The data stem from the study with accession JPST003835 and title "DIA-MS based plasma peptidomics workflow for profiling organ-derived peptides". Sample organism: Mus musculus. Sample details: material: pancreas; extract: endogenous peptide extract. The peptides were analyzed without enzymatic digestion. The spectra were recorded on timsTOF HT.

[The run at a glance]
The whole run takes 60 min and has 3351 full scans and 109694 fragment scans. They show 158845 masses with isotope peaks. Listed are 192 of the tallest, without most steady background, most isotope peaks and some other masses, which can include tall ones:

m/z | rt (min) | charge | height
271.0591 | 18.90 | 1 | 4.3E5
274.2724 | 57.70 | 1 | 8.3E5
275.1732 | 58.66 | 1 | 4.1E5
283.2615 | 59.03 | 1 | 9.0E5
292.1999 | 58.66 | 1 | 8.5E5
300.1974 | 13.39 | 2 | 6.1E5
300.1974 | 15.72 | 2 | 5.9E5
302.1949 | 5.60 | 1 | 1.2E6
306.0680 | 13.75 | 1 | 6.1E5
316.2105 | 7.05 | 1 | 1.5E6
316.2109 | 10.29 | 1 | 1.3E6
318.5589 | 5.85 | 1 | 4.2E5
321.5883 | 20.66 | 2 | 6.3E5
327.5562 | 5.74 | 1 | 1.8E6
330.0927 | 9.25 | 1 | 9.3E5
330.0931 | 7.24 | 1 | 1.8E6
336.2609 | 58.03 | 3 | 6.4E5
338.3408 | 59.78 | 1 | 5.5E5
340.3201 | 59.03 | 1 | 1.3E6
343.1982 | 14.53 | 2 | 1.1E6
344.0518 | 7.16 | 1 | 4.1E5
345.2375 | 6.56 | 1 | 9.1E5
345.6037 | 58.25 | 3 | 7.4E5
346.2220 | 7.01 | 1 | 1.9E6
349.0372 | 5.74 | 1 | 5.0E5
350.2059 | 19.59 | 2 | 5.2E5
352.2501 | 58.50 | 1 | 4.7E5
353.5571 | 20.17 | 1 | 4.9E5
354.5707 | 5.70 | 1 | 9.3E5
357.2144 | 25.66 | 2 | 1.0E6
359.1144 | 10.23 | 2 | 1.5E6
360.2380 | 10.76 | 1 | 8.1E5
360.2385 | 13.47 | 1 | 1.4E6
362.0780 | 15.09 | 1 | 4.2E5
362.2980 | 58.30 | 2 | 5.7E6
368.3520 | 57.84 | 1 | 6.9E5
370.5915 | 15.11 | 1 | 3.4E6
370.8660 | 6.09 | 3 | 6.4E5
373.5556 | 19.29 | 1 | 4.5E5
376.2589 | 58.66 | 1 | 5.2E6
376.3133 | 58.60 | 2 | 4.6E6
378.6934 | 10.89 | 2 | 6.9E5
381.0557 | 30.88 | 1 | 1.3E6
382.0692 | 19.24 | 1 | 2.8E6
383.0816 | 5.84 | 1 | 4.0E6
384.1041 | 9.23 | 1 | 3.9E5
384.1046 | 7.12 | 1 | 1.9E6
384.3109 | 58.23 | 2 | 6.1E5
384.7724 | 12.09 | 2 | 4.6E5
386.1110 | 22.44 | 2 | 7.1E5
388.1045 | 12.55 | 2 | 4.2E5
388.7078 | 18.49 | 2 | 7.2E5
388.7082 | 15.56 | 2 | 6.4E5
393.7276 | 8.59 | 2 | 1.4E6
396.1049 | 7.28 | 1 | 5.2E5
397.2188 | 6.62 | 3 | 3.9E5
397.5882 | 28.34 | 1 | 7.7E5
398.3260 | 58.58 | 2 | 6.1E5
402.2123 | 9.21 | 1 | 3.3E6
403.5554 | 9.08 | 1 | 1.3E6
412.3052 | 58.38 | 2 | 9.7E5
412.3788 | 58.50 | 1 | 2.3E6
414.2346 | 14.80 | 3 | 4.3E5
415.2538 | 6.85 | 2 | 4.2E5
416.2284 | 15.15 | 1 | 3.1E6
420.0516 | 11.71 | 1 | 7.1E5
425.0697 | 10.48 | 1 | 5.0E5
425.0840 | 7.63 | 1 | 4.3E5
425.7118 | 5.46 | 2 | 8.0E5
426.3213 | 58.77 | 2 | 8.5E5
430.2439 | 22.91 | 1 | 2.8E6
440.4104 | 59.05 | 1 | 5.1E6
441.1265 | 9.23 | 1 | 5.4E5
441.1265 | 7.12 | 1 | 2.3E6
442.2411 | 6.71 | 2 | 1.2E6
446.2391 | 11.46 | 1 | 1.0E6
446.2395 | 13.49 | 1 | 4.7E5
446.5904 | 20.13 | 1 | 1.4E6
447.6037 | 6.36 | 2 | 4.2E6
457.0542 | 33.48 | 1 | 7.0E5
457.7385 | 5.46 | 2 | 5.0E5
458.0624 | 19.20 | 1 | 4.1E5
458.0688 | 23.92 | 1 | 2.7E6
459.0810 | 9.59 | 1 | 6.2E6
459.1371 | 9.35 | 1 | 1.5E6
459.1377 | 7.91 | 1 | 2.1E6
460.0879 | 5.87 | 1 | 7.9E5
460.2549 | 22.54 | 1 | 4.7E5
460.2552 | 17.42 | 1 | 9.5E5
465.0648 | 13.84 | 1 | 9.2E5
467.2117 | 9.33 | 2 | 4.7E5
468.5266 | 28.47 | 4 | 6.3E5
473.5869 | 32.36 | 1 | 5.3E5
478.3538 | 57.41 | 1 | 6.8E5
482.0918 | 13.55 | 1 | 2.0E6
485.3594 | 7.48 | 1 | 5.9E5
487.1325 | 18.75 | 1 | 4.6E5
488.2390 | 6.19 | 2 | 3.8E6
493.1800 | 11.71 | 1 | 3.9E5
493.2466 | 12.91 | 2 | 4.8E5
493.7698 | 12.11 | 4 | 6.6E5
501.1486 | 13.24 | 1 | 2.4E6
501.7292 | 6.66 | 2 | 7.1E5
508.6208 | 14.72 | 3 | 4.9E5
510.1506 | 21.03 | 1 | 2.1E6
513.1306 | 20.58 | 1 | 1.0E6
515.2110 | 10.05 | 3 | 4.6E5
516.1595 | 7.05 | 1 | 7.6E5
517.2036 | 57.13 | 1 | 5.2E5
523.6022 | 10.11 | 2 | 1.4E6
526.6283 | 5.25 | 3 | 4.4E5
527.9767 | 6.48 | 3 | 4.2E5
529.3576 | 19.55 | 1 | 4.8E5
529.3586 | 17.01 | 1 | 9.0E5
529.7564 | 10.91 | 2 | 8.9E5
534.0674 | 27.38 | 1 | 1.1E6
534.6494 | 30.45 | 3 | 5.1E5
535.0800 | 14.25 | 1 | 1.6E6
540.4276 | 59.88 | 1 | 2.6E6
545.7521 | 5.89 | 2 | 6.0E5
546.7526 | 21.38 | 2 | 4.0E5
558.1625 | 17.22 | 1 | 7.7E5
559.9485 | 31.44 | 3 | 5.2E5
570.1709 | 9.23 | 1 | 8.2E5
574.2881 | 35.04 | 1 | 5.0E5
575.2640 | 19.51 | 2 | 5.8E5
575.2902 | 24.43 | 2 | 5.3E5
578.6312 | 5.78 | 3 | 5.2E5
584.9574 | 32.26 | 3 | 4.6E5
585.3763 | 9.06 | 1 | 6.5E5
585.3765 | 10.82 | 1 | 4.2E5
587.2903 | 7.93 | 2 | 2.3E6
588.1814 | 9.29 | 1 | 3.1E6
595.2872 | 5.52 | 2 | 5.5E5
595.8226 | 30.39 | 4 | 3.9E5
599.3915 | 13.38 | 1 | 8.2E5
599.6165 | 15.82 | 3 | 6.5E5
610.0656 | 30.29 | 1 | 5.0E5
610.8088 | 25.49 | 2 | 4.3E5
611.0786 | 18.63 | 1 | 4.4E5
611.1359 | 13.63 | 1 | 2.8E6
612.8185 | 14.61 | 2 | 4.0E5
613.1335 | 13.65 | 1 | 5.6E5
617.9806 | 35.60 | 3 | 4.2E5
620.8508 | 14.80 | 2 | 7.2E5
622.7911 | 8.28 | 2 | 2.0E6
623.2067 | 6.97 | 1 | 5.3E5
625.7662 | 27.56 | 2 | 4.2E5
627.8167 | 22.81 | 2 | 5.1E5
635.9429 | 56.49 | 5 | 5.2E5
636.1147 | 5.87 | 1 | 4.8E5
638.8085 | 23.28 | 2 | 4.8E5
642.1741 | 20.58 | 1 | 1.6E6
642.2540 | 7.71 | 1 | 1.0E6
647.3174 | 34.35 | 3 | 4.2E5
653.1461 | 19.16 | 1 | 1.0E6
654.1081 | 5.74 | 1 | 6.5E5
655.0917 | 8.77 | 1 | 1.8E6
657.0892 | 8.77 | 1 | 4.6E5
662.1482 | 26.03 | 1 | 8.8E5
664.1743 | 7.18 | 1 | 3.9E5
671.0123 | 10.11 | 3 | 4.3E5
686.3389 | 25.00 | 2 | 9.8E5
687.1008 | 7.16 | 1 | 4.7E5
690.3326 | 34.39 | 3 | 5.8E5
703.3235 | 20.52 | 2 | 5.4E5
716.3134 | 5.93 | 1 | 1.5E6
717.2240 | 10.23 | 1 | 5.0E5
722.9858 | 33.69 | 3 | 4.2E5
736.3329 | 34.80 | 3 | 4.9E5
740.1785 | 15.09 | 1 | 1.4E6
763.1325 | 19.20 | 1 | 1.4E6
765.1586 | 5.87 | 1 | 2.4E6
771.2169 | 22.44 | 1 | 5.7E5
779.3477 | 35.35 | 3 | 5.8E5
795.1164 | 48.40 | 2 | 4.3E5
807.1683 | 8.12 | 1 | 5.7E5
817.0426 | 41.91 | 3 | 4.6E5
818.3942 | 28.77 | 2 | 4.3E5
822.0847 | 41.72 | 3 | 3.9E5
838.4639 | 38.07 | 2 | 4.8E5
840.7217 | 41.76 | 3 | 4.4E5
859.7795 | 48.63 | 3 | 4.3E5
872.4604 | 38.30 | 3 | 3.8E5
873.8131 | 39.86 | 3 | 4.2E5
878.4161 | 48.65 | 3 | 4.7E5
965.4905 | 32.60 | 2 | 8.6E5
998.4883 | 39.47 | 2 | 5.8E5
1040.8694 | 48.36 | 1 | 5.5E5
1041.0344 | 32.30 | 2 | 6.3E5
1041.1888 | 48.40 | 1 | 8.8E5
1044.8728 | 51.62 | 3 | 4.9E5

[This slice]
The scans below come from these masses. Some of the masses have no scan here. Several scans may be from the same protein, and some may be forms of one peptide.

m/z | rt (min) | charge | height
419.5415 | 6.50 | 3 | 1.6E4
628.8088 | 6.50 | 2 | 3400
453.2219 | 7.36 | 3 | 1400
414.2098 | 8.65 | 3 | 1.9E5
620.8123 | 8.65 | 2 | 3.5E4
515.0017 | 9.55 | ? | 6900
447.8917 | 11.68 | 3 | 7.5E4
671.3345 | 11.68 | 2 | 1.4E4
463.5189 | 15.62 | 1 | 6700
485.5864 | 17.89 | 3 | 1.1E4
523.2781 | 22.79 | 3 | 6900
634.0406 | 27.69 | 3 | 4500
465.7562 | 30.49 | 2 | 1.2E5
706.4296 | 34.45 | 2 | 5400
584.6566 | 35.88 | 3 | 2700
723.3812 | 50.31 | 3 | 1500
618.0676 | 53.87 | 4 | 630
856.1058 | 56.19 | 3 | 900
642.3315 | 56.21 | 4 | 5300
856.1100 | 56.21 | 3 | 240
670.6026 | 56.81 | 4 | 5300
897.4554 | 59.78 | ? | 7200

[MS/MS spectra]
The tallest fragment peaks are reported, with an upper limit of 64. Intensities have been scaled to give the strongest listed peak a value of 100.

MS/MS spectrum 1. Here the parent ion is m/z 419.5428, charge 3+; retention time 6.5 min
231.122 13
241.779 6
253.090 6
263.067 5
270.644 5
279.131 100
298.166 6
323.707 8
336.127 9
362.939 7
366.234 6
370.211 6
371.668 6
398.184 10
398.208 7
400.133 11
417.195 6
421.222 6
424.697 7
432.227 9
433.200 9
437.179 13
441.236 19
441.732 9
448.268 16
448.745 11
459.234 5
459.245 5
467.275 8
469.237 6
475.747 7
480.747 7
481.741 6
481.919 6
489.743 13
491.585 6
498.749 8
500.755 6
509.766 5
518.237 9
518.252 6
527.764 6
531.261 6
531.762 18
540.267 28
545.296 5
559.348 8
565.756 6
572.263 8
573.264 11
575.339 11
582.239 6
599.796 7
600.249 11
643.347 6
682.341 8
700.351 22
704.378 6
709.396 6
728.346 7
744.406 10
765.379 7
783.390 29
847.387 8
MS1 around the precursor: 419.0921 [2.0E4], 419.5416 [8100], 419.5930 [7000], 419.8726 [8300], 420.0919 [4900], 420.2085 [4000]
Matched peaks: 279.131: y2; 643.347: y5; 744.406: y6; 441.236: y7 2+; 498.749: y8 2+; 572.263: y9 2+; 421.222: b7 2+; 489.743: b8 2+; 398.184: y3-H2O; 432.227: y7-H2O 2+; 540.267: y9-CH4SO 2+; 480.747: b8-H2O 2+; 398.208: prec-CH4SO 3+
Best match: IM(+15.99)DHTVKHPY
Probability: 99%
From: Carboxypeptidase A1 (Cpa1, Q7TPZ8)

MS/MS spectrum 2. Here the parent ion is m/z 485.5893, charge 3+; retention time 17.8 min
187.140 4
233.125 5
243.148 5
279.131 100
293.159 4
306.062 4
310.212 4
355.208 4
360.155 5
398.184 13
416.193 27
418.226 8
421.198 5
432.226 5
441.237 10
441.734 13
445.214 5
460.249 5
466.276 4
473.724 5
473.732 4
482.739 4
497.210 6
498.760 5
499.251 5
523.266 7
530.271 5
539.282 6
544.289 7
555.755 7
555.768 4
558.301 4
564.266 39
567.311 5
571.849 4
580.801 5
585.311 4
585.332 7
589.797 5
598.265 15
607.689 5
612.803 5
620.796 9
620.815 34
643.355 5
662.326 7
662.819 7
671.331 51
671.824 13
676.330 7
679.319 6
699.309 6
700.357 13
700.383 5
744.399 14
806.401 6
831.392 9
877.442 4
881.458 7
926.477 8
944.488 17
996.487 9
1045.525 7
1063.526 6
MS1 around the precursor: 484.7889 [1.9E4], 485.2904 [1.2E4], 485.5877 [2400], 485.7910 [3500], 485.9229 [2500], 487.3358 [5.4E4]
Compared with scan 1, the neutral mass is about 198.14 Da heavier. Shared peaks include scan 1's y2, y5, y6 and y7 2+. Moved by the same mass, divided by the ion's charge: that scan's y9 2+ to 671.331 (y11 2+ here).
Matched peaks: 279.131: y2; 416.193: y3; 544.289: y4; 643.355: y5; 744.399: y6; 881.458: y7; 441.237: y7 2+; 996.487: y8; 564.266: y9 2+; 620.815: y10 2+; 671.331: y11 2+; 398.184: y3-H2O; 432.226: y7-H2O 2+; 555.755: y9-NH3 2+; 662.326: y11-H2O 2+; 662.819: y11-NH3 2+; 310.212: b3-H2O; 360.155: internal-IMD; 466.276: internal-HTVK
Best match: LTIMDHTVKHPY
Probability: 99%
From: Carboxypeptidase A1 (Cpa1, Q7TPZ8)

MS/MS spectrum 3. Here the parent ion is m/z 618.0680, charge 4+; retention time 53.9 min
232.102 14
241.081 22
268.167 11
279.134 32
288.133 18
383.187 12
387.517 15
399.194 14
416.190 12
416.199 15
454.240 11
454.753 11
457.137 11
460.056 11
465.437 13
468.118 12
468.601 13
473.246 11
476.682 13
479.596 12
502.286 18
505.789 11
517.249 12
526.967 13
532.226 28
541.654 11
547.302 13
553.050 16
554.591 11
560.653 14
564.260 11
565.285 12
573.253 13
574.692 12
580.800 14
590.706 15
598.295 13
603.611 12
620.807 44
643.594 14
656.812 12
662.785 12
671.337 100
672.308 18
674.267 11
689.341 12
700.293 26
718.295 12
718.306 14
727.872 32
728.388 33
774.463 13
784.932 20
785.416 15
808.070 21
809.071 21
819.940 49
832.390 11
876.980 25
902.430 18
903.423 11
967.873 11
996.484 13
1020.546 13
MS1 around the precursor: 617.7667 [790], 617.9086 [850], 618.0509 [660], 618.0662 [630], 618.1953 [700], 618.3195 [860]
Compared with scan 2, the neutral mass is about 1014.50 Da heavier. The peaks in common include scan 2's y2, y3, y8, y9 2+, y10 2+ and y11 2+.
Matched peaks: 279.134: y2; 416.190: y3; 996.484: y8; 564.260: y9 2+; 620.807: y10 2+; 671.337: y11 2+; 727.872: y12 2+; 819.940: y14 2+; 532.226: b5; 718.306: b6; 902.430: b8; 700.293: b6-H2O
Best match: TAEETWLALLTIMDHTVKHPY
Probability: 99%
From: Carboxypeptidase A1 (Cpa1, Q7TPZ8)

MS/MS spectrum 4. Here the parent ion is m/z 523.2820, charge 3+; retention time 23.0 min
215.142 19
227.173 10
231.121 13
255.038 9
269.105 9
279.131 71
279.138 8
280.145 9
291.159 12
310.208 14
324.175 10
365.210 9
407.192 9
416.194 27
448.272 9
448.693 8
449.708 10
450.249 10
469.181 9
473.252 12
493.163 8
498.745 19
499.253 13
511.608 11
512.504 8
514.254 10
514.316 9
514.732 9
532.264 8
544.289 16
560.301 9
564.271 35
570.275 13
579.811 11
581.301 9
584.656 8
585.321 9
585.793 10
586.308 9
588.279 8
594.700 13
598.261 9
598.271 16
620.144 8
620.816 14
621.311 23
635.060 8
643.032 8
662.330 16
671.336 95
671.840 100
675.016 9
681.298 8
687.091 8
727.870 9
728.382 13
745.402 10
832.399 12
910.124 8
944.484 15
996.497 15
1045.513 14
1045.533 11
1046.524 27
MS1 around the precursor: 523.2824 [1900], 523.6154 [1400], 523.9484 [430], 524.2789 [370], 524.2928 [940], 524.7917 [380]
Against scan 2, the neutral mass is about 113.08 Da heavier. The peaks in common include that scan's y2, y3, y4, y8, y9 2+, y10 2+ and y11 2+.
Matched peaks: 279.131: y2; 416.194: y3; 544.289: y4; 996.497: y8; 498.745: y8 2+; 564.271: y9 2+; 620.816: y10 2+; 671.336: y11 2+; 727.870: y12 2+; 227.173: b2; 662.330: y11-H2O 2+; 310.208: b3-H2O; 671.840: y11 2+ isotope
Best match: LLTIMDHTVKHPY
Probability: 99%
From: Carboxypeptidase A1 (Cpa1, Q7TPZ8)

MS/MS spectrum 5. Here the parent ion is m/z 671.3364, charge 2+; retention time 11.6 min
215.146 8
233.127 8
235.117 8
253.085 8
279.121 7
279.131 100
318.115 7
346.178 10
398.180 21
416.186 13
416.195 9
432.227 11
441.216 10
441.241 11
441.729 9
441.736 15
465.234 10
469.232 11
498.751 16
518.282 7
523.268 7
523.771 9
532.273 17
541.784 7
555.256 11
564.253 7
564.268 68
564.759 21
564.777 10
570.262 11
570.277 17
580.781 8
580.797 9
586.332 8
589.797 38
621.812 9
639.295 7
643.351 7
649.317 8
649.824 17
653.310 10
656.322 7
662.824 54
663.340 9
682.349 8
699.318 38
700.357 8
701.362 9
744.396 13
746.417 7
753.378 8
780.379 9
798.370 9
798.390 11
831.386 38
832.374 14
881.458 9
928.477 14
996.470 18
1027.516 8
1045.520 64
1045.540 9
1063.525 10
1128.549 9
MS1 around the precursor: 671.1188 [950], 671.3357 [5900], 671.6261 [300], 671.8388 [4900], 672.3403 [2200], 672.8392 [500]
Relative to scan 2, the neutral mass is about 113.09 Da lighter. Shared peaks include that scan's y2, y3, y5, y6, y7, y7 2+ and y9 2+.
Matched peaks: 279.131: y2; 416.195: y3; 643.351: y5; 744.396: y6; 881.458: y7; 441.241: y7 2+; 498.751: y8 2+; 564.268: y9 2+; 346.178: b3; 699.318: b6; 798.390: b7; 1063.525: b9; 532.273: b9 2+; 580.797: b10 2+; 398.180: y3-H2O; 432.227: y7-H2O 2+; 555.256: y9-H2O 2+; 780.379: b7-H2O; 1045.520: b9-H2O; 523.268: b9-H2O 2+; 662.824: prec-NH3 2+; 235.117: internal-HP; 523.771: b9-H2O 2+ isotope
Best match: TIMDHTVKHPY
Probability: 99%
From: Carboxypeptidase A1 (Cpa1, Q7TPZ8)

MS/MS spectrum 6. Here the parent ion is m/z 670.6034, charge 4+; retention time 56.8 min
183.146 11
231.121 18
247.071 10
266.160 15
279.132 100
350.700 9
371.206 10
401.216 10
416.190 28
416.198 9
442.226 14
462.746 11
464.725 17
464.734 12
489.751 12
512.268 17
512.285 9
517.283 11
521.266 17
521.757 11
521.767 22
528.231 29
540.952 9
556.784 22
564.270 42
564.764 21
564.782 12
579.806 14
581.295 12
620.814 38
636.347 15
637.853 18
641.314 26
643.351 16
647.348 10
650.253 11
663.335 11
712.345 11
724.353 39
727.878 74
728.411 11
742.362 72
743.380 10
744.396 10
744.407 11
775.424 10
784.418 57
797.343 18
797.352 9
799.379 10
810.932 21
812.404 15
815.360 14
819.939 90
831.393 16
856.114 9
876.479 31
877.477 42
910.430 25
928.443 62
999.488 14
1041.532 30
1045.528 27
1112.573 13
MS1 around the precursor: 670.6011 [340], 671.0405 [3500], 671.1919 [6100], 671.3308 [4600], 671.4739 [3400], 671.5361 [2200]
Compared with scan 3, this peptide measures about 210.14 Da heavier. The peaks in common include that scan's y2, y3, y9 2+, y10 2+, y12 2+ and y14 2+. Moved by the same mass: that scan's b5 to 742.362 (b7 here), b6 to 928.443 (b8 here), b8 to 1112.573 (b10 here).
Matched peaks: 279.132: y2; 416.190: y3; 643.351: y5; 744.407: y6; 564.270: y9 2+; 620.814: y10 2+; 727.878: y12 2+; 784.418: y13 2+; 819.939: y14 2+; 876.479: y15 2+; 856.114: y22 3+; 512.268: b5; 641.314: b6; 742.362: b7; 928.443: b8; 1041.532: b9; 1112.573: b10; 489.751: y8-H2O 2+; 775.424: y13-H2O 2+; 810.932: y14-H2O 2+; 724.353: b7-H2O; 910.430: b8-H2O; 183.146: a2; 266.160: internal-KH; 371.206: internal-WLA; 401.216: internal-TWL; 528.231: internal-PTAEE
Best match: IPTAEETWLALLTIMDHTVKHPY
Probability: 99%
From: Carboxypeptidase A1 (Cpa1, Q7TPZ8)

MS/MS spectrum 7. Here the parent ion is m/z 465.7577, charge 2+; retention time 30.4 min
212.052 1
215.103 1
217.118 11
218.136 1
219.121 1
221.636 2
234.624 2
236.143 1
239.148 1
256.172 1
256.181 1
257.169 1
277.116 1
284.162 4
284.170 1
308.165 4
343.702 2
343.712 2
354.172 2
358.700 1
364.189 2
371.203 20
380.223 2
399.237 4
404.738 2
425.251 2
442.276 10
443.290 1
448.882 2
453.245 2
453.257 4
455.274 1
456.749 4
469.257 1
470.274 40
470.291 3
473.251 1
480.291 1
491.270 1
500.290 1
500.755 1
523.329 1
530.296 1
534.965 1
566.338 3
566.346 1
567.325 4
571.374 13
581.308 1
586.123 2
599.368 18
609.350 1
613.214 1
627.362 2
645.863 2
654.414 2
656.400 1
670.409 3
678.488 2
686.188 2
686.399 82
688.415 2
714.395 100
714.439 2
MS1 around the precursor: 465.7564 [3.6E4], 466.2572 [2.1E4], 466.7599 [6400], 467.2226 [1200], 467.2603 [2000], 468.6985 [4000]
Matched peaks: 217.118: y2; 364.189: y3; 215.103: b2; 371.203: b3; 470.274: b4; 567.325: b5; 284.162: b5 2+; 714.395: b6; 399.237: y7-H2O 2+; 354.172: b3-NH3; 453.245: b4-NH3; 442.276: a4; 686.399: a6; 456.749: prec-H2O 2+
Best match: DVRVPFPT
Probability: 95%
From: Carboxypeptidase A1 (Cpa1, Q7TPZ8)

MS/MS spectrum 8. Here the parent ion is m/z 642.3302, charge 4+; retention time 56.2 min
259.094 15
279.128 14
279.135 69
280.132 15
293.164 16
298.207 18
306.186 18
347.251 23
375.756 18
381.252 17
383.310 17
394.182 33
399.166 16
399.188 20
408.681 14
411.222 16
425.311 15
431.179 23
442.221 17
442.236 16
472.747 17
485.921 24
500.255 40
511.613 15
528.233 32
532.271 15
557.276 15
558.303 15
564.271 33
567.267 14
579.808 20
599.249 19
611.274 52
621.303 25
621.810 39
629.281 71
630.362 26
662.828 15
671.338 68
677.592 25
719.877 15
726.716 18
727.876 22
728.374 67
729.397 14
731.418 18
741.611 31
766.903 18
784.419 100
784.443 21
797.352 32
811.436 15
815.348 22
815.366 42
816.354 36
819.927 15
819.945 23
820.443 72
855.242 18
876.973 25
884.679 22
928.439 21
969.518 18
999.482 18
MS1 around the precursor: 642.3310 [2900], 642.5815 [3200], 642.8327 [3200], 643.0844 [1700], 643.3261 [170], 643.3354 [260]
Compared with scan 3, the neutral mass is about 97.05 Da heavier. Shared peaks include that scan's y2, y9 2+, y11 2+, y12 2+ and y14 2+. Shifted by that mass: that scan's b5 to 629.281 (b6 here), b6 to 815.366 (b7 here), b8 to 999.482 (b9 here).
Matched peaks: 279.135: y2; 564.271: y9 2+; 671.338: y11 2+; 727.876: y12 2+; 784.419: y13 2+; 819.945: y14 2+; 969.518: y16 2+; 399.188: b4; 528.233: b5; 629.281: b6; 815.366: b7; 928.439: b8; 999.482: b9; 662.828: y11-NH3 2+; 811.436: y14-NH3 2+; 611.274: b6-H2O; 797.352: b7-H2O; 431.179: internal-TAEE
Best match: PTAEETWLALLTIMDHTVKHPY
Probability: 90%
From: Carboxypeptidase A1 (Cpa1, Q7TPZ8)

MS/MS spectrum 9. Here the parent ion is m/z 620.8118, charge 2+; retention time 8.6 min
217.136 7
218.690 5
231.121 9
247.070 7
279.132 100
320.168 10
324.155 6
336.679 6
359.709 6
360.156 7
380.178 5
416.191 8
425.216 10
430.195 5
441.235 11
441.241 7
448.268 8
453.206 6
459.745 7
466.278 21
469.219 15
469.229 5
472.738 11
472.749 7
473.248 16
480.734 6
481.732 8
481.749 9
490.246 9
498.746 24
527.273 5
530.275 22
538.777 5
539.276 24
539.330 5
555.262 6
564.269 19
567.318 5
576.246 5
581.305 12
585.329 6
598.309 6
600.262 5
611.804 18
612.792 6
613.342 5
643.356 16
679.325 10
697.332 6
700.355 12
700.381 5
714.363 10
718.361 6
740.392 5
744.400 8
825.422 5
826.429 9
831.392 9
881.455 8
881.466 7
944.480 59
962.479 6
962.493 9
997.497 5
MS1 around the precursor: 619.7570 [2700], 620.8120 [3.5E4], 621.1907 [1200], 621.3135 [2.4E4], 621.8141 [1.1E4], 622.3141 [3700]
Relative to scan 1, this peptide measures about 16.00 Da lighter. Shared peaks include scan 1's y2, y5, y6, y7 2+ and y8 2+. Shifted by that mass, divided by the ion's charge: scan 1's b8 2+ to 481.749, y9 2+ to 564.269.
Matched peaks: 279.132: y2; 416.191: y3; 643.356: y5; 744.400: y6; 881.466: y7; 441.235: y7 2+; 498.746: y8 2+; 564.269: y9 2+; 360.156: b3; 697.332: b6; 825.422: b7; 962.493: b8; 481.749: b8 2+; 530.275: b9 2+; 555.262: y9-H2O 2+; 679.325: b6-H2O; 944.480: b8-H2O; 472.738: b8-H2O 2+; 217.136: a2; 611.804: prec-H2O 2+; 453.206: internal-DHTV; 466.278: internal-HTVK
Best match: IMDHTVKHPY
Probability: 99%
From: Carboxypeptidase A1 (Cpa1, Q7TPZ8)

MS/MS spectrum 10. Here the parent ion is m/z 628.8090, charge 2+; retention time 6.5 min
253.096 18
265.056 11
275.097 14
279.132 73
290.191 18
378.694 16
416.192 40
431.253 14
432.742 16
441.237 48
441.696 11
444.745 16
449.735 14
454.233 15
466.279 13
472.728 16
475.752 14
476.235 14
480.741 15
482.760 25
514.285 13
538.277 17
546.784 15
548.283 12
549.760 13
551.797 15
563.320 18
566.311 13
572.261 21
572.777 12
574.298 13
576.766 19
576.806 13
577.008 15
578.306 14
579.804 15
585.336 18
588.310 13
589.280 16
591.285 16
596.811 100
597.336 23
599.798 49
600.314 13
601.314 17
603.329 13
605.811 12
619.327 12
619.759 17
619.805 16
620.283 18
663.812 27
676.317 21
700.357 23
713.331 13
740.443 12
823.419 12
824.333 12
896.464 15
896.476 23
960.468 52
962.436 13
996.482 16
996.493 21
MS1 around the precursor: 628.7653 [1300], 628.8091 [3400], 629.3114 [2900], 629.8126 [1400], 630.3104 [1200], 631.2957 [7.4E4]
Same neutral mass as scan 1, in a different charge state and at about the same time. Shared peaks include that scan's y2, y7 2+ and y9 2+.
Matched peaks: 279.132: y2; 416.192: y3; 441.237: y7 2+; 996.493: y8; 572.261: y9 2+; 713.331: b6; 538.277: b9 2+; 823.419: b7-H2O; 960.468: b8-H2O; 480.741: b8-H2O 2+; 596.811: prec-CH4SO 2+; 619.805: prec-H2O 2+; 620.283: prec-NH3 2+; 466.279: internal-HTVK
Best match: IM(+15.99)DHTVKHPY
Probability: 99%
From: Carboxypeptidase A1 (Cpa1, Q7TPZ8)

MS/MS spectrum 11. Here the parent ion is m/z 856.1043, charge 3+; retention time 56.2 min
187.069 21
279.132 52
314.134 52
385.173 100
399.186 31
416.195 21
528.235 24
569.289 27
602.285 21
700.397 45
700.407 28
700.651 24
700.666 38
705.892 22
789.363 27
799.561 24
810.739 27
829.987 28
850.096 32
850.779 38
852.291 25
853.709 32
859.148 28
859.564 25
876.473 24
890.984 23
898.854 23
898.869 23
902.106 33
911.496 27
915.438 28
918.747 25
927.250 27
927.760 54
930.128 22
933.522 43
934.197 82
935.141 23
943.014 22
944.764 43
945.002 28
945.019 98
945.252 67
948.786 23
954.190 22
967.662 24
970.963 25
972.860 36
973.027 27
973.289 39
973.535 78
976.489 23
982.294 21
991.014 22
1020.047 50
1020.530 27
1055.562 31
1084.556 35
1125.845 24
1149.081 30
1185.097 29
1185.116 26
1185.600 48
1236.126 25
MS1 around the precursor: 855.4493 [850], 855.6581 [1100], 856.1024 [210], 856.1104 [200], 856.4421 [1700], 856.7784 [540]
Same neutral mass as scan 8, at another charge and at about the same time. Recurring here: scan 8's b4, b5 and y2.
Matched peaks: 279.132: y2; 416.195: y3; 876.473: y15 2+; 1020.047: y17 2+; 1084.556: y18 2+; 1149.081: y19 2+; 399.186: b4; 528.235: b5; 850.096: prec-H2O 3+
Best match: PTAEETWLALLTIMDHTVKHPY
Probability: 90%
From: Carboxypeptidase A1 (Cpa1, Q7TPZ8)

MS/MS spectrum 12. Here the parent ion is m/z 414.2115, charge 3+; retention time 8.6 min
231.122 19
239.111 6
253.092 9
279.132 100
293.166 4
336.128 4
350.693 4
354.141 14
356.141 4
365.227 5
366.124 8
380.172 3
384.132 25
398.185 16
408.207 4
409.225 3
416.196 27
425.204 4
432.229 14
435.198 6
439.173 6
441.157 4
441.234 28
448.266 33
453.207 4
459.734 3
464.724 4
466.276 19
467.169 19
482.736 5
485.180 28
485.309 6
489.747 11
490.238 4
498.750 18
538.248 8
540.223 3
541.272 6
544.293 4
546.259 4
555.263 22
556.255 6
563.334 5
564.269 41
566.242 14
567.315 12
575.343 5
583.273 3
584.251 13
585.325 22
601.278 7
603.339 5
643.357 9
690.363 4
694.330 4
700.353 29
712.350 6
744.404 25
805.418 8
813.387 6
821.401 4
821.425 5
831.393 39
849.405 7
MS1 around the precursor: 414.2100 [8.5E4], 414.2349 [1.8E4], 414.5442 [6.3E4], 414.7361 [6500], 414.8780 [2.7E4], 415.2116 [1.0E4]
Same neutral mass as scan 9, in a different charge state and at about the same time. The peaks in common include that scan's y2, y3, y5, y6, y7 2+, y8 2+ and y9 2+.
Matched peaks: 279.132: y2; 416.196: y3; 544.293: y4; 643.357: y5; 744.404: y6; 441.234: y7 2+; 498.750: y8 2+; 564.269: y9 2+; 398.185: y3-H2O; 432.229: y7-H2O 2+; 489.747: y8-H2O 2+; 490.238: y8-NH3 2+; 555.263: y9-H2O 2+; 408.207: prec-H2O 3+; 336.128: internal-DHT-H2O; 354.141: internal-DHT; 365.227: internal-VKH; 384.132: internal-MDH; 453.207: internal-DHTV; 466.276: internal-HTVK; 485.180: internal-MDHT
Best match: IMDHTVKHPY
Probability: 99%
From: Carboxypeptidase A1 (Cpa1, Q7TPZ8)

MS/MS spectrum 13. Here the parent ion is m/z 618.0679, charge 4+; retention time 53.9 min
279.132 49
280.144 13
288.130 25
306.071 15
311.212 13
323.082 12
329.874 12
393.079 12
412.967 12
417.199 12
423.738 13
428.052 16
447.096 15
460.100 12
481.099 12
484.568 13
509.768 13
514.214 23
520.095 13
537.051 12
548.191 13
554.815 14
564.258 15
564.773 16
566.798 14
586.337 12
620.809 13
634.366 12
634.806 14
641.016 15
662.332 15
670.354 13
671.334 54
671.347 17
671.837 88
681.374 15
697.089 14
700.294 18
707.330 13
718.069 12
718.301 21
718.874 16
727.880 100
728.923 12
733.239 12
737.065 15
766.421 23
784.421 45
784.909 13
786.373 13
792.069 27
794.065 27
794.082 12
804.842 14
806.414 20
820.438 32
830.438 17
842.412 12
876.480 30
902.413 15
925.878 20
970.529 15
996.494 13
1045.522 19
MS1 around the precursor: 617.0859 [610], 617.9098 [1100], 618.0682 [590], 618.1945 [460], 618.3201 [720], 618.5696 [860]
The same precursor as scan 3 and at about the same time. Shared peaks include that scan's b6, b8, y2, y8, y9 2+, y10 2+, y11 2+ and y12 2+.
Matched peaks: 279.132: y2; 996.494: y8; 564.258: y9 2+; 620.809: y10 2+; 671.334: y11 2+; 727.880: y12 2+; 784.421: y13 2+; 876.480: y15 2+; 718.301: b6; 902.413: b8; 662.332: y11-H2O 2+; 718.874: y12-H2O 2+; 514.214: b5-H2O; 700.294: b6-H2O; 671.837: y11 2+ isotope
Best match: TAEETWLALLTIMDHTVKHPY
Probability: 90%
From: Carboxypeptidase A1 (Cpa1, Q7TPZ8)

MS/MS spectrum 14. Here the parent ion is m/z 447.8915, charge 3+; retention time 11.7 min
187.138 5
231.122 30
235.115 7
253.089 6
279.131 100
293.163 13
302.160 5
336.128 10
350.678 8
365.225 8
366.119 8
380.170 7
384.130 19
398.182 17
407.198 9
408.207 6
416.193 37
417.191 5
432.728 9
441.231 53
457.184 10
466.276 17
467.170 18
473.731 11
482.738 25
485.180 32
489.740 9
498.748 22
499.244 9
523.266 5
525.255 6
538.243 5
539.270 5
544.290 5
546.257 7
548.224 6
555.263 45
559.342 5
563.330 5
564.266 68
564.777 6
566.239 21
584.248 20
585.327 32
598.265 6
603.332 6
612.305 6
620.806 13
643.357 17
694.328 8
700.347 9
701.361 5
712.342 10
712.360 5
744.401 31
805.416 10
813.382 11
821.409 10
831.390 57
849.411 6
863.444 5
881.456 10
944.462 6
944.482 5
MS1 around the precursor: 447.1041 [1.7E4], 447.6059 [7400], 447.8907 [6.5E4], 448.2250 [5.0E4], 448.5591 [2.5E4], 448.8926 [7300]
Same neutral mass as scan 5, in a different charge state and at about the same time. Shared peaks include that scan's y2, y3, y5, y6, y7, y7 2+, y8 2+ and y9 2+.
Matched peaks: 279.131: y2; 416.193: y3; 544.290: y4; 643.357: y5; 744.401: y6; 881.456: y7; 441.231: y7 2+; 498.748: y8 2+; 564.266: y9 2+; 620.806: y10 2+; 598.265: b5; 398.182: y3-H2O; 863.444: y7-H2O; 432.728: y7-NH3 2+; 489.740: y8-H2O 2+; 555.263: y9-H2O 2+; 612.305: y10-NH3 2+; 523.266: b9-H2O 2+; 384.130: internal-MDH; 466.276: internal-HTVK; 485.180: internal-MDHT
Best match: TIMDHTVKHPY
Probability: 99%
From: Carboxypeptidase A1 (Cpa1, Q7TPZ8)

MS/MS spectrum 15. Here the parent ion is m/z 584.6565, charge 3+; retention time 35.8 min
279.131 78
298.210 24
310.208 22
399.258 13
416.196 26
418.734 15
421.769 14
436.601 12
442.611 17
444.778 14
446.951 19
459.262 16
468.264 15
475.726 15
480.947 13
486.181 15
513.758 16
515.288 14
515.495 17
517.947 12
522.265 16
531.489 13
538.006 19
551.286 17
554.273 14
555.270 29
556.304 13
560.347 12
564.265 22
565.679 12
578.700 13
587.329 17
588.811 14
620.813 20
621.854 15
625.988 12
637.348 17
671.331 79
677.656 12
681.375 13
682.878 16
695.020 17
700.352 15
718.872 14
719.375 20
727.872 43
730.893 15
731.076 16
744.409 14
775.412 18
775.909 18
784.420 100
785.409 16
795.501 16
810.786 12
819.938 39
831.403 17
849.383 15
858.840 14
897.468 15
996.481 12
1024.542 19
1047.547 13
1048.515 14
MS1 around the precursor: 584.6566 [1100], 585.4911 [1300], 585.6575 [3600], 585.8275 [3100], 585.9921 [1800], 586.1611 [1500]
Against scan 4, this peptide measures about 184.12 Da heavier. The peaks in common include that scan's y2, y3, y8, y9 2+, y10 2+, y11 2+ and y12 2+.
Matched peaks: 279.131: y2; 416.196: y3; 744.409: y6; 996.481: y8; 564.265: y9 2+; 620.813: y10 2+; 671.331: y11 2+; 727.872: y12 2+; 784.420: y13 2+; 819.938: y14 2+; 298.210: b3; 555.270: y9-H2O 2+; 718.872: y12-H2O 2+; 719.375: y12-NH3 2+; 775.412: y13-H2O 2+; 775.909: y13-NH3 2+; 399.258: internal-ALLT; 459.262: internal-LTIM
Best match: LALLTIMDHTVKHPY
Probability: 99%
From: Carboxypeptidase A1 (Cpa1, Q7TPZ8)

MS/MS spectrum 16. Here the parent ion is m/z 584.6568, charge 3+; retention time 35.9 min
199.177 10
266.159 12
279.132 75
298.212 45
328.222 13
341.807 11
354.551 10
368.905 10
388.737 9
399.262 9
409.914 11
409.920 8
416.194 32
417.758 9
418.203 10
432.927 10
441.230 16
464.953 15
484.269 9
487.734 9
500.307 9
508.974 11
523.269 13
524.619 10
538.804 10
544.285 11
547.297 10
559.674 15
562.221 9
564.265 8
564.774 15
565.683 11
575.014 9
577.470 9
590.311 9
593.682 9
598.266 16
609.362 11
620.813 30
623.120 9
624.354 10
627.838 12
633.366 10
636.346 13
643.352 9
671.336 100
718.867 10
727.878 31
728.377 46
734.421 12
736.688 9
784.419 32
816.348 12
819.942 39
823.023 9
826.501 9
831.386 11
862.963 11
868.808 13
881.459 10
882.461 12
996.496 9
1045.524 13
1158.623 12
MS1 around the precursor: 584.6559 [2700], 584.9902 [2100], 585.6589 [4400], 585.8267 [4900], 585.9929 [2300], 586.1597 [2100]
The same precursor as scan 15 and at about the same time. Recurring here: scan 15's y3, y8, y9 2+, y10 2+, y11 2+, y12 2+, y13 2+ and y14 2+.
Matched peaks: 279.132: y2; 416.194: y3; 544.285: y4; 643.352: y5; 881.459: y7; 441.230: y7 2+; 996.496: y8; 564.265: y9 2+; 620.813: y10 2+; 671.336: y11 2+; 727.878: y12 2+; 784.419: y13 2+; 819.942: y14 2+; 298.212: b3; 718.867: y12-H2O 2+; 266.159: internal-KH; 328.222: internal-LLT; 399.262: internal-ALLT; 728.377: y12 2+ isotope; 882.461: y7 isotope
Best match: LALLTIMDHTVKHPY
Probability: 99%
From: Carboxypeptidase A1 (Cpa1, Q7TPZ8)

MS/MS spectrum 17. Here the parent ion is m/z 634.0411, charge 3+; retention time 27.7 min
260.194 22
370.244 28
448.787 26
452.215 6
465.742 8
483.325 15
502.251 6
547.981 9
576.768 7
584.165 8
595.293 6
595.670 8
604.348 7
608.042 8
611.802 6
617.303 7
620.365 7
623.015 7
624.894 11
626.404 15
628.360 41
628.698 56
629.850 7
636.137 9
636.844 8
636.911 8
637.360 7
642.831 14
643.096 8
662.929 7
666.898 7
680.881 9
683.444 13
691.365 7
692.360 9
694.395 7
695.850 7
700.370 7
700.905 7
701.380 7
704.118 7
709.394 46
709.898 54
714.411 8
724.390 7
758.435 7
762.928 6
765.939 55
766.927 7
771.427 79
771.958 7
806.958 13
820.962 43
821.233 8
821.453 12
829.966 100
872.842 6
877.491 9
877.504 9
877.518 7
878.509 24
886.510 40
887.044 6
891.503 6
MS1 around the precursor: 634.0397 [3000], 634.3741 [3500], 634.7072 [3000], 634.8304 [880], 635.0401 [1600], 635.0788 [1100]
Matched peaks: 260.194: y2; 683.444: y6; 448.787: y8 2+; 637.360: y11 2+; 680.881: y12 2+; 709.394: y13 2+; 765.939: y14 2+; 829.966: y15 2+; 886.510: y16 2+; 370.244: b3; 483.325: b4; 714.411: b13 2+; 771.427: b14 2+; 820.962: b15 2+; 877.504: b16 2+; 821.453: y15-NH3 2+; 628.360: prec-NH3 3+; 628.698: prec-NH3 3+ isotope; 709.898: y13 2+ isotope
Best match: KIQIGSTFEGRPINVLK
Probability: 99%
From: Carboxypeptidase A1 (Cpa1, Q7TPZ8)

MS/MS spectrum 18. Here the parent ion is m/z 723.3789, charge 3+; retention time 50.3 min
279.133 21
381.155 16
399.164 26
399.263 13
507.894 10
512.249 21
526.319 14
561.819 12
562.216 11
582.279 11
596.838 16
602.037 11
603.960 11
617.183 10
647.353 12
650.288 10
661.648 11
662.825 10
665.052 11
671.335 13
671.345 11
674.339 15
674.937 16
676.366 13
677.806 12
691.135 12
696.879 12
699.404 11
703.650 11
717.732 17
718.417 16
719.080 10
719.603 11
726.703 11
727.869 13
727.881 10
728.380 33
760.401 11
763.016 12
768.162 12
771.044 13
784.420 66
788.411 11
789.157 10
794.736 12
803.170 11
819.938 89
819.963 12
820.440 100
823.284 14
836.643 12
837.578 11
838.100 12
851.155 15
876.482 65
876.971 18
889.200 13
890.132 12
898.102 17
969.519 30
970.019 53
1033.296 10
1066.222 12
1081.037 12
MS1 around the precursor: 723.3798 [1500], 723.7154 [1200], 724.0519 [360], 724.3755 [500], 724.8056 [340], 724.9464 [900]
Relative to scan 13, this peptide measures about 301.13 Da lighter. Recurring here: scan 13's y2, y11 2+, y12 2+, y13 2+ and y15 2+.
Matched peaks: 279.133: y2; 671.335: y11 2+; 727.881: y12 2+; 784.420: y13 2+; 819.938: y14 2+; 876.482: y15 2+; 969.519: y16 2+; 876.971: b15 2+; 662.825: y11-NH3 2+; 399.164: b3-H2O; 512.249: b4-H2O; 399.263: internal-ALLT; 820.440: y14 2+ isotope; 970.019: y16 2+ isotope
Best match: ETWLALLTIMDHTVKHPY
Probability: 90%
From: Carboxypeptidase A1 (Cpa1, Q7TPZ8)

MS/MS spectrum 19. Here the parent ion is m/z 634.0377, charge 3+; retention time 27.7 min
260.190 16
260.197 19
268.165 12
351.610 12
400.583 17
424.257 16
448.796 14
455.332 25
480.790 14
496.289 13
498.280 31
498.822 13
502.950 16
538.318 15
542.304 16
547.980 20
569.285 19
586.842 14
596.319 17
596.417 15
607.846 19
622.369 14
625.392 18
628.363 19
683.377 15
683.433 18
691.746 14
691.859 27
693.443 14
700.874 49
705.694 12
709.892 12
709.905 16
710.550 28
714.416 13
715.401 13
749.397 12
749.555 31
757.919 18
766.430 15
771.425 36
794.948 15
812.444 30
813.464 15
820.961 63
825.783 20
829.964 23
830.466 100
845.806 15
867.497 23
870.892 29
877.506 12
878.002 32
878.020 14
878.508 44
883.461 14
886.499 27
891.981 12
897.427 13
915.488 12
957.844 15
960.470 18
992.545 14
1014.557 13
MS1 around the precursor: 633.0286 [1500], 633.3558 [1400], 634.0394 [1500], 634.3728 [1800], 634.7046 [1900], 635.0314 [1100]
The same precursor as scan 17 and at about the same time. Shared peaks include that scan's b14 2+, b15 2+, b16 2+, y2, y6, y8 2+, y15 2+ and y16 2+.
Matched peaks: 260.197: y2; 683.433: y6; 448.796: y8 2+; 586.842: y10 2+; 829.964: y15 2+; 886.499: y16 2+; 714.416: b13 2+; 771.425: b14 2+; 820.961: b15 2+; 877.506: b16 2+; 700.874: y13-NH3 2+; 878.002: y16-NH3 2+; 812.444: b15-NH3 2+; 628.363: prec-NH3 3+; 424.257: internal-PINV; 878.508: y16-NH3 2+ isotope
Best match: KIQIGSTFEGRPINVLK
Probability: 99%
From: Carboxypeptidase A1 (Cpa1, Q7TPZ8)

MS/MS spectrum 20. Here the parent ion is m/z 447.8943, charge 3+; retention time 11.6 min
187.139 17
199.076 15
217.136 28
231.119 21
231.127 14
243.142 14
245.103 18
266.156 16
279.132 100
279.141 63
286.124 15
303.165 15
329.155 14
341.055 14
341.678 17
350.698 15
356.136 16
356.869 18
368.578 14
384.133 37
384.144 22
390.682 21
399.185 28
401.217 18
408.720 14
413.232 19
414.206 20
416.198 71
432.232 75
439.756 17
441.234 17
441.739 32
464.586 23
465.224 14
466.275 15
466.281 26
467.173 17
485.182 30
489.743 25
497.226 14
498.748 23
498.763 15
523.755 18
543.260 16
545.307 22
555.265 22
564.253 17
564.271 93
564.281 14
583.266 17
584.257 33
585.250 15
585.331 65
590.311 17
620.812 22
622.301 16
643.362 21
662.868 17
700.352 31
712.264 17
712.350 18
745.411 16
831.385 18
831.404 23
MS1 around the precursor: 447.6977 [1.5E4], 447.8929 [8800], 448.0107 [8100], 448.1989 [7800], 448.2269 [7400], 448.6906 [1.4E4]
The same neutral mass as scan 5, in a different charge state and at about the same time. Recurring here: that scan's y2, y3, y5, y7 2+, y8 2+ and y9 2+.
Matched peaks: 279.132: y2; 416.198: y3; 643.362: y5; 441.234: y7 2+; 498.748: y8 2+; 564.271: y9 2+; 620.812: y10 2+; 432.232: y7-H2O 2+; 489.743: y8-H2O 2+; 555.265: y9-H2O 2+; 523.755: b9-NH3 2+; 384.133: internal-MDH; 466.275: internal-HTVK; 485.182: internal-MDHT
Best match: TIMDHTVKHPY
Probability: 99%
From: Carboxypeptidase A1 (Cpa1, Q7TPZ8)

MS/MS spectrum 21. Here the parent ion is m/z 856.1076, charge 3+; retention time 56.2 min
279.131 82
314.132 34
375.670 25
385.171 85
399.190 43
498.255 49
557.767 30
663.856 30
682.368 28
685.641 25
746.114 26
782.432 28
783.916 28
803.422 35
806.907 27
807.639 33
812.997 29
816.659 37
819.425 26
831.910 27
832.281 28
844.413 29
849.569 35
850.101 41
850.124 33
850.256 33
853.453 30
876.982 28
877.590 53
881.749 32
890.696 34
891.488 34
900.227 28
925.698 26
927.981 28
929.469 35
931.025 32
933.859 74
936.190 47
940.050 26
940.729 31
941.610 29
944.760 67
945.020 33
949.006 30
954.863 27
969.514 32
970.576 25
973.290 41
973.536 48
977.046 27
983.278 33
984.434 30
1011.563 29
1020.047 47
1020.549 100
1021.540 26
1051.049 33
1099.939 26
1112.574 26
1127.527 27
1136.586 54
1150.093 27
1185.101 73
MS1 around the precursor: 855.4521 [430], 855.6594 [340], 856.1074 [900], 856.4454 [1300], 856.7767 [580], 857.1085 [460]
Same neutral mass as scan 8, in a different charge state and at about the same time. Shared peaks include that scan's b4, y2 and y16 2+.
Matched peaks: 279.131: y2; 1127.527: y9; 969.514: y16 2+; 1020.047: y17 2+; 399.190: b4; 1112.574: b10; 850.101: prec-H2O 3+; 1020.549: y17 2+ isotope
Best match: PTAEETWLALLTIMDHTVKHPY
Probability: 90%
From: Carboxypeptidase A1 (Cpa1, Q7TPZ8)

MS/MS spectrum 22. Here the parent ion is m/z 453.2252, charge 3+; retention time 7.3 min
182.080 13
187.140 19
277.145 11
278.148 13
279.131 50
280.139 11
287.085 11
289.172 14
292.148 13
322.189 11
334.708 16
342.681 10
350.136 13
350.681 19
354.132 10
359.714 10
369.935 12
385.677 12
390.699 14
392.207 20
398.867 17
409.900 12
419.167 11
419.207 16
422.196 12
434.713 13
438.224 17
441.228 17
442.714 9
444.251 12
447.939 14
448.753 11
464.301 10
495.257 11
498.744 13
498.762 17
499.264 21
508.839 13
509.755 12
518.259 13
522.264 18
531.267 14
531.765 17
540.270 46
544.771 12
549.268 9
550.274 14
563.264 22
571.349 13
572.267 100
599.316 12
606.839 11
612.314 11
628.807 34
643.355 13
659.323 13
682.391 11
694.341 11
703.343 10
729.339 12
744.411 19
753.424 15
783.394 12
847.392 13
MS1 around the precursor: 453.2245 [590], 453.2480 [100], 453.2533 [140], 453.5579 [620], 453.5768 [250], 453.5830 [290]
Compared with scan 20, the neutral mass is about 15.99 Da heavier. Recurring here: that scan's y2, y5, y7 2+ and y8 2+. Moved by the same mass, divided by the ion's charge: scan 20's y9 2+ to 572.267, y10 2+ to 628.807.
Matched peaks: 182.080: y1; 279.131: y2; 643.355: y5; 744.411: y6; 441.228: y7 2+; 498.744: y8 2+; 572.267: y9 2+; 628.807: y10 2+; 540.270: b9 2+; 563.264: y9-H2O 2+; 531.267: b9-H2O 2+; 531.765: b9-NH3 2+
Best match: TIM(+15.99)DHTVKHPY
Probability: 99%
From: Carboxypeptidase A1 (Cpa1, Q7TPZ8)

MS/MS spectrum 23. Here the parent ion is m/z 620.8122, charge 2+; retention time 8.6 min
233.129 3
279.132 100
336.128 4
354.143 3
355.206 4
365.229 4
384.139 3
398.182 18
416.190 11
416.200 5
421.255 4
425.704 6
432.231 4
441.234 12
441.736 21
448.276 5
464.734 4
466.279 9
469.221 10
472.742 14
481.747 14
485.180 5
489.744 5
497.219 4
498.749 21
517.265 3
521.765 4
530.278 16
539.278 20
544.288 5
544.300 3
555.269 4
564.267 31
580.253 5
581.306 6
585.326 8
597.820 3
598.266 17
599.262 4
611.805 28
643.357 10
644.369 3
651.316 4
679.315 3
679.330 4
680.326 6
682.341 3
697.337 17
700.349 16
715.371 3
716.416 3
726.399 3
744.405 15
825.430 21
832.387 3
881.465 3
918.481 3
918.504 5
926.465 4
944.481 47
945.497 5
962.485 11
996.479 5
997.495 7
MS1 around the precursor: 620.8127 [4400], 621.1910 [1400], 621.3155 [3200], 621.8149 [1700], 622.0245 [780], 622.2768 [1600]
Same precursor as scan 9 and at about the same time. Shared peaks include scan 9's y2, y3, y5, y6, y7, y7 2+, y8 2+ and y9 2+.
Matched peaks: 279.132: y2; 416.190: y3; 544.288: y4; 643.357: y5; 744.405: y6; 881.465: y7; 441.234: y7 2+; 996.479: y8; 498.749: y8 2+; 564.267: y9 2+; 497.219: b4; 598.266: b5; 697.337: b6; 825.430: b7; 962.485: b8; 481.747: b8 2+; 530.278: b9 2+; 398.182: y3-H2O; 726.399: y6-H2O; 432.231: y7-H2O 2+; 489.744: y8-H2O 2+; 555.269: y9-H2O 2+; 580.253: b5-H2O; 679.330: b6-H2O; 944.481: b8-H2O; 472.742: b8-H2O 2+; 521.765: b9-NH3 2+; 469.221: a4; 611.805: prec-H2O 2+; 336.128: internal-DHT-H2O; 354.143: internal-DHT; 365.229: internal-VKH; 466.279: internal-HTVK; 485.180: internal-MDHT
Best match: IMDHTVKHPY
Probability: 99%
From: Carboxypeptidase A1 (Cpa1, Q7TPZ8)

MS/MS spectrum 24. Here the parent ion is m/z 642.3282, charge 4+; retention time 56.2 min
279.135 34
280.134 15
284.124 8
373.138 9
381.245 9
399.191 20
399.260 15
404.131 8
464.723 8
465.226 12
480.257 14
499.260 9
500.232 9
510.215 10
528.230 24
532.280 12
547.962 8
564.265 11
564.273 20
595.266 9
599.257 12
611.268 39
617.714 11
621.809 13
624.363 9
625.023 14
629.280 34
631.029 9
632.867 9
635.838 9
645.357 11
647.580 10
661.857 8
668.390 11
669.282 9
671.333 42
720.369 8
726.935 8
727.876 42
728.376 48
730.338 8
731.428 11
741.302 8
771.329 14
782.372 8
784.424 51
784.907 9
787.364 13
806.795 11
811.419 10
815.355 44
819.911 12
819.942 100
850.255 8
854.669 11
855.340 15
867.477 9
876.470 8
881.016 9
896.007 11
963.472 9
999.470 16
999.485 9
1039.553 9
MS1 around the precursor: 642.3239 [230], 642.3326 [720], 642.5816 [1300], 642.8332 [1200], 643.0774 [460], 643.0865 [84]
Same neutral mass as scan 11, in a different charge state and at about the same time. Recurring here: scan 11's b4, b5, y2 and y15 2+.
Matched peaks: 279.135: y2; 564.265: y9 2+; 671.333: y11 2+; 727.876: y12 2+; 784.424: y13 2+; 819.942: y14 2+; 876.470: y15 2+; 399.191: b4; 528.230: b5; 629.280: b6; 815.355: b7; 999.485: b9; 811.419: y14-NH3 2+; 867.477: y15-H2O 2+; 510.215: b5-H2O; 611.268: b6-H2O; 787.364: a7; 399.260: internal-ALLT; 728.376: y12 2+ isotope
Best match: PTAEETWLALLTIMDHTVKHPY
Probability: 90%
From: Carboxypeptidase A1 (Cpa1, Q7TPZ8)

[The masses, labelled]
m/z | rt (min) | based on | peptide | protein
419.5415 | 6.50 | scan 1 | IM(+15.99)DHTVKHPY | Cpa1
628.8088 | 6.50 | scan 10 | IM(+15.99)DHTVKHPY | Cpa1
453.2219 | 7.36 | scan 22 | TIM(+15.99)DHTVKHPY | Cpa1
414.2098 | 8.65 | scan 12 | IMDHTVKHPY | Cpa1
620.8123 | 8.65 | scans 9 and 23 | IMDHTVKHPY | Cpa1
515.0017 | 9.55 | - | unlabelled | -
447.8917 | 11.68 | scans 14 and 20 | TIMDHTVKHPY | Cpa1
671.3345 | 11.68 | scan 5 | TIMDHTVKHPY | Cpa1
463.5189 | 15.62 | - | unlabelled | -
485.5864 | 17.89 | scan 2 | LTIMDHTVKHPY | Cpa1
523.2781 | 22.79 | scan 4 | LLTIMDHTVKHPY | Cpa1
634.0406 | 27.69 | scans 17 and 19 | KIQIGSTFEGRPINVLK | Cpa1
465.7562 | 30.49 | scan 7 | DVRVPFPT | Cpa1
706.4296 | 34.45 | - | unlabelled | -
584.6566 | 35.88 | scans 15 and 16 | LALLTIMDHTVKHPY | Cpa1
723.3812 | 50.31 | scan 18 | ETWLALLTIMDHTVKHPY | Cpa1
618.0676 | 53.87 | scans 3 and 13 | TAEETWLALLTIMDHTVKHPY | Cpa1
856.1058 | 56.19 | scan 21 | PTAEETWLALLTIMDHTVKHPY | Cpa1
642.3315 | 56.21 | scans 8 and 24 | PTAEETWLALLTIMDHTVKHPY | Cpa1
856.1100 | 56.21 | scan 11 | PTAEETWLALLTIMDHTVKHPY | Cpa1
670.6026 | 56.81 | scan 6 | IPTAEETWLALLTIMDHTVKHPY | Cpa1
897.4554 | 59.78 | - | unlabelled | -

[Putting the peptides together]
- Scans 1, 2, 3, 4, 5, 6, 7, 8, 9, 10, 11, 12, 13, 14, 15, 16, 17, 18, 19, 20, 21, 22, 23 and 24: 11 peptides of Carboxypeptidase A1 (Cpa1, Q7TPZ8). These scans cover residues 64-71, 145-161 and 397-419 of its 419 residues.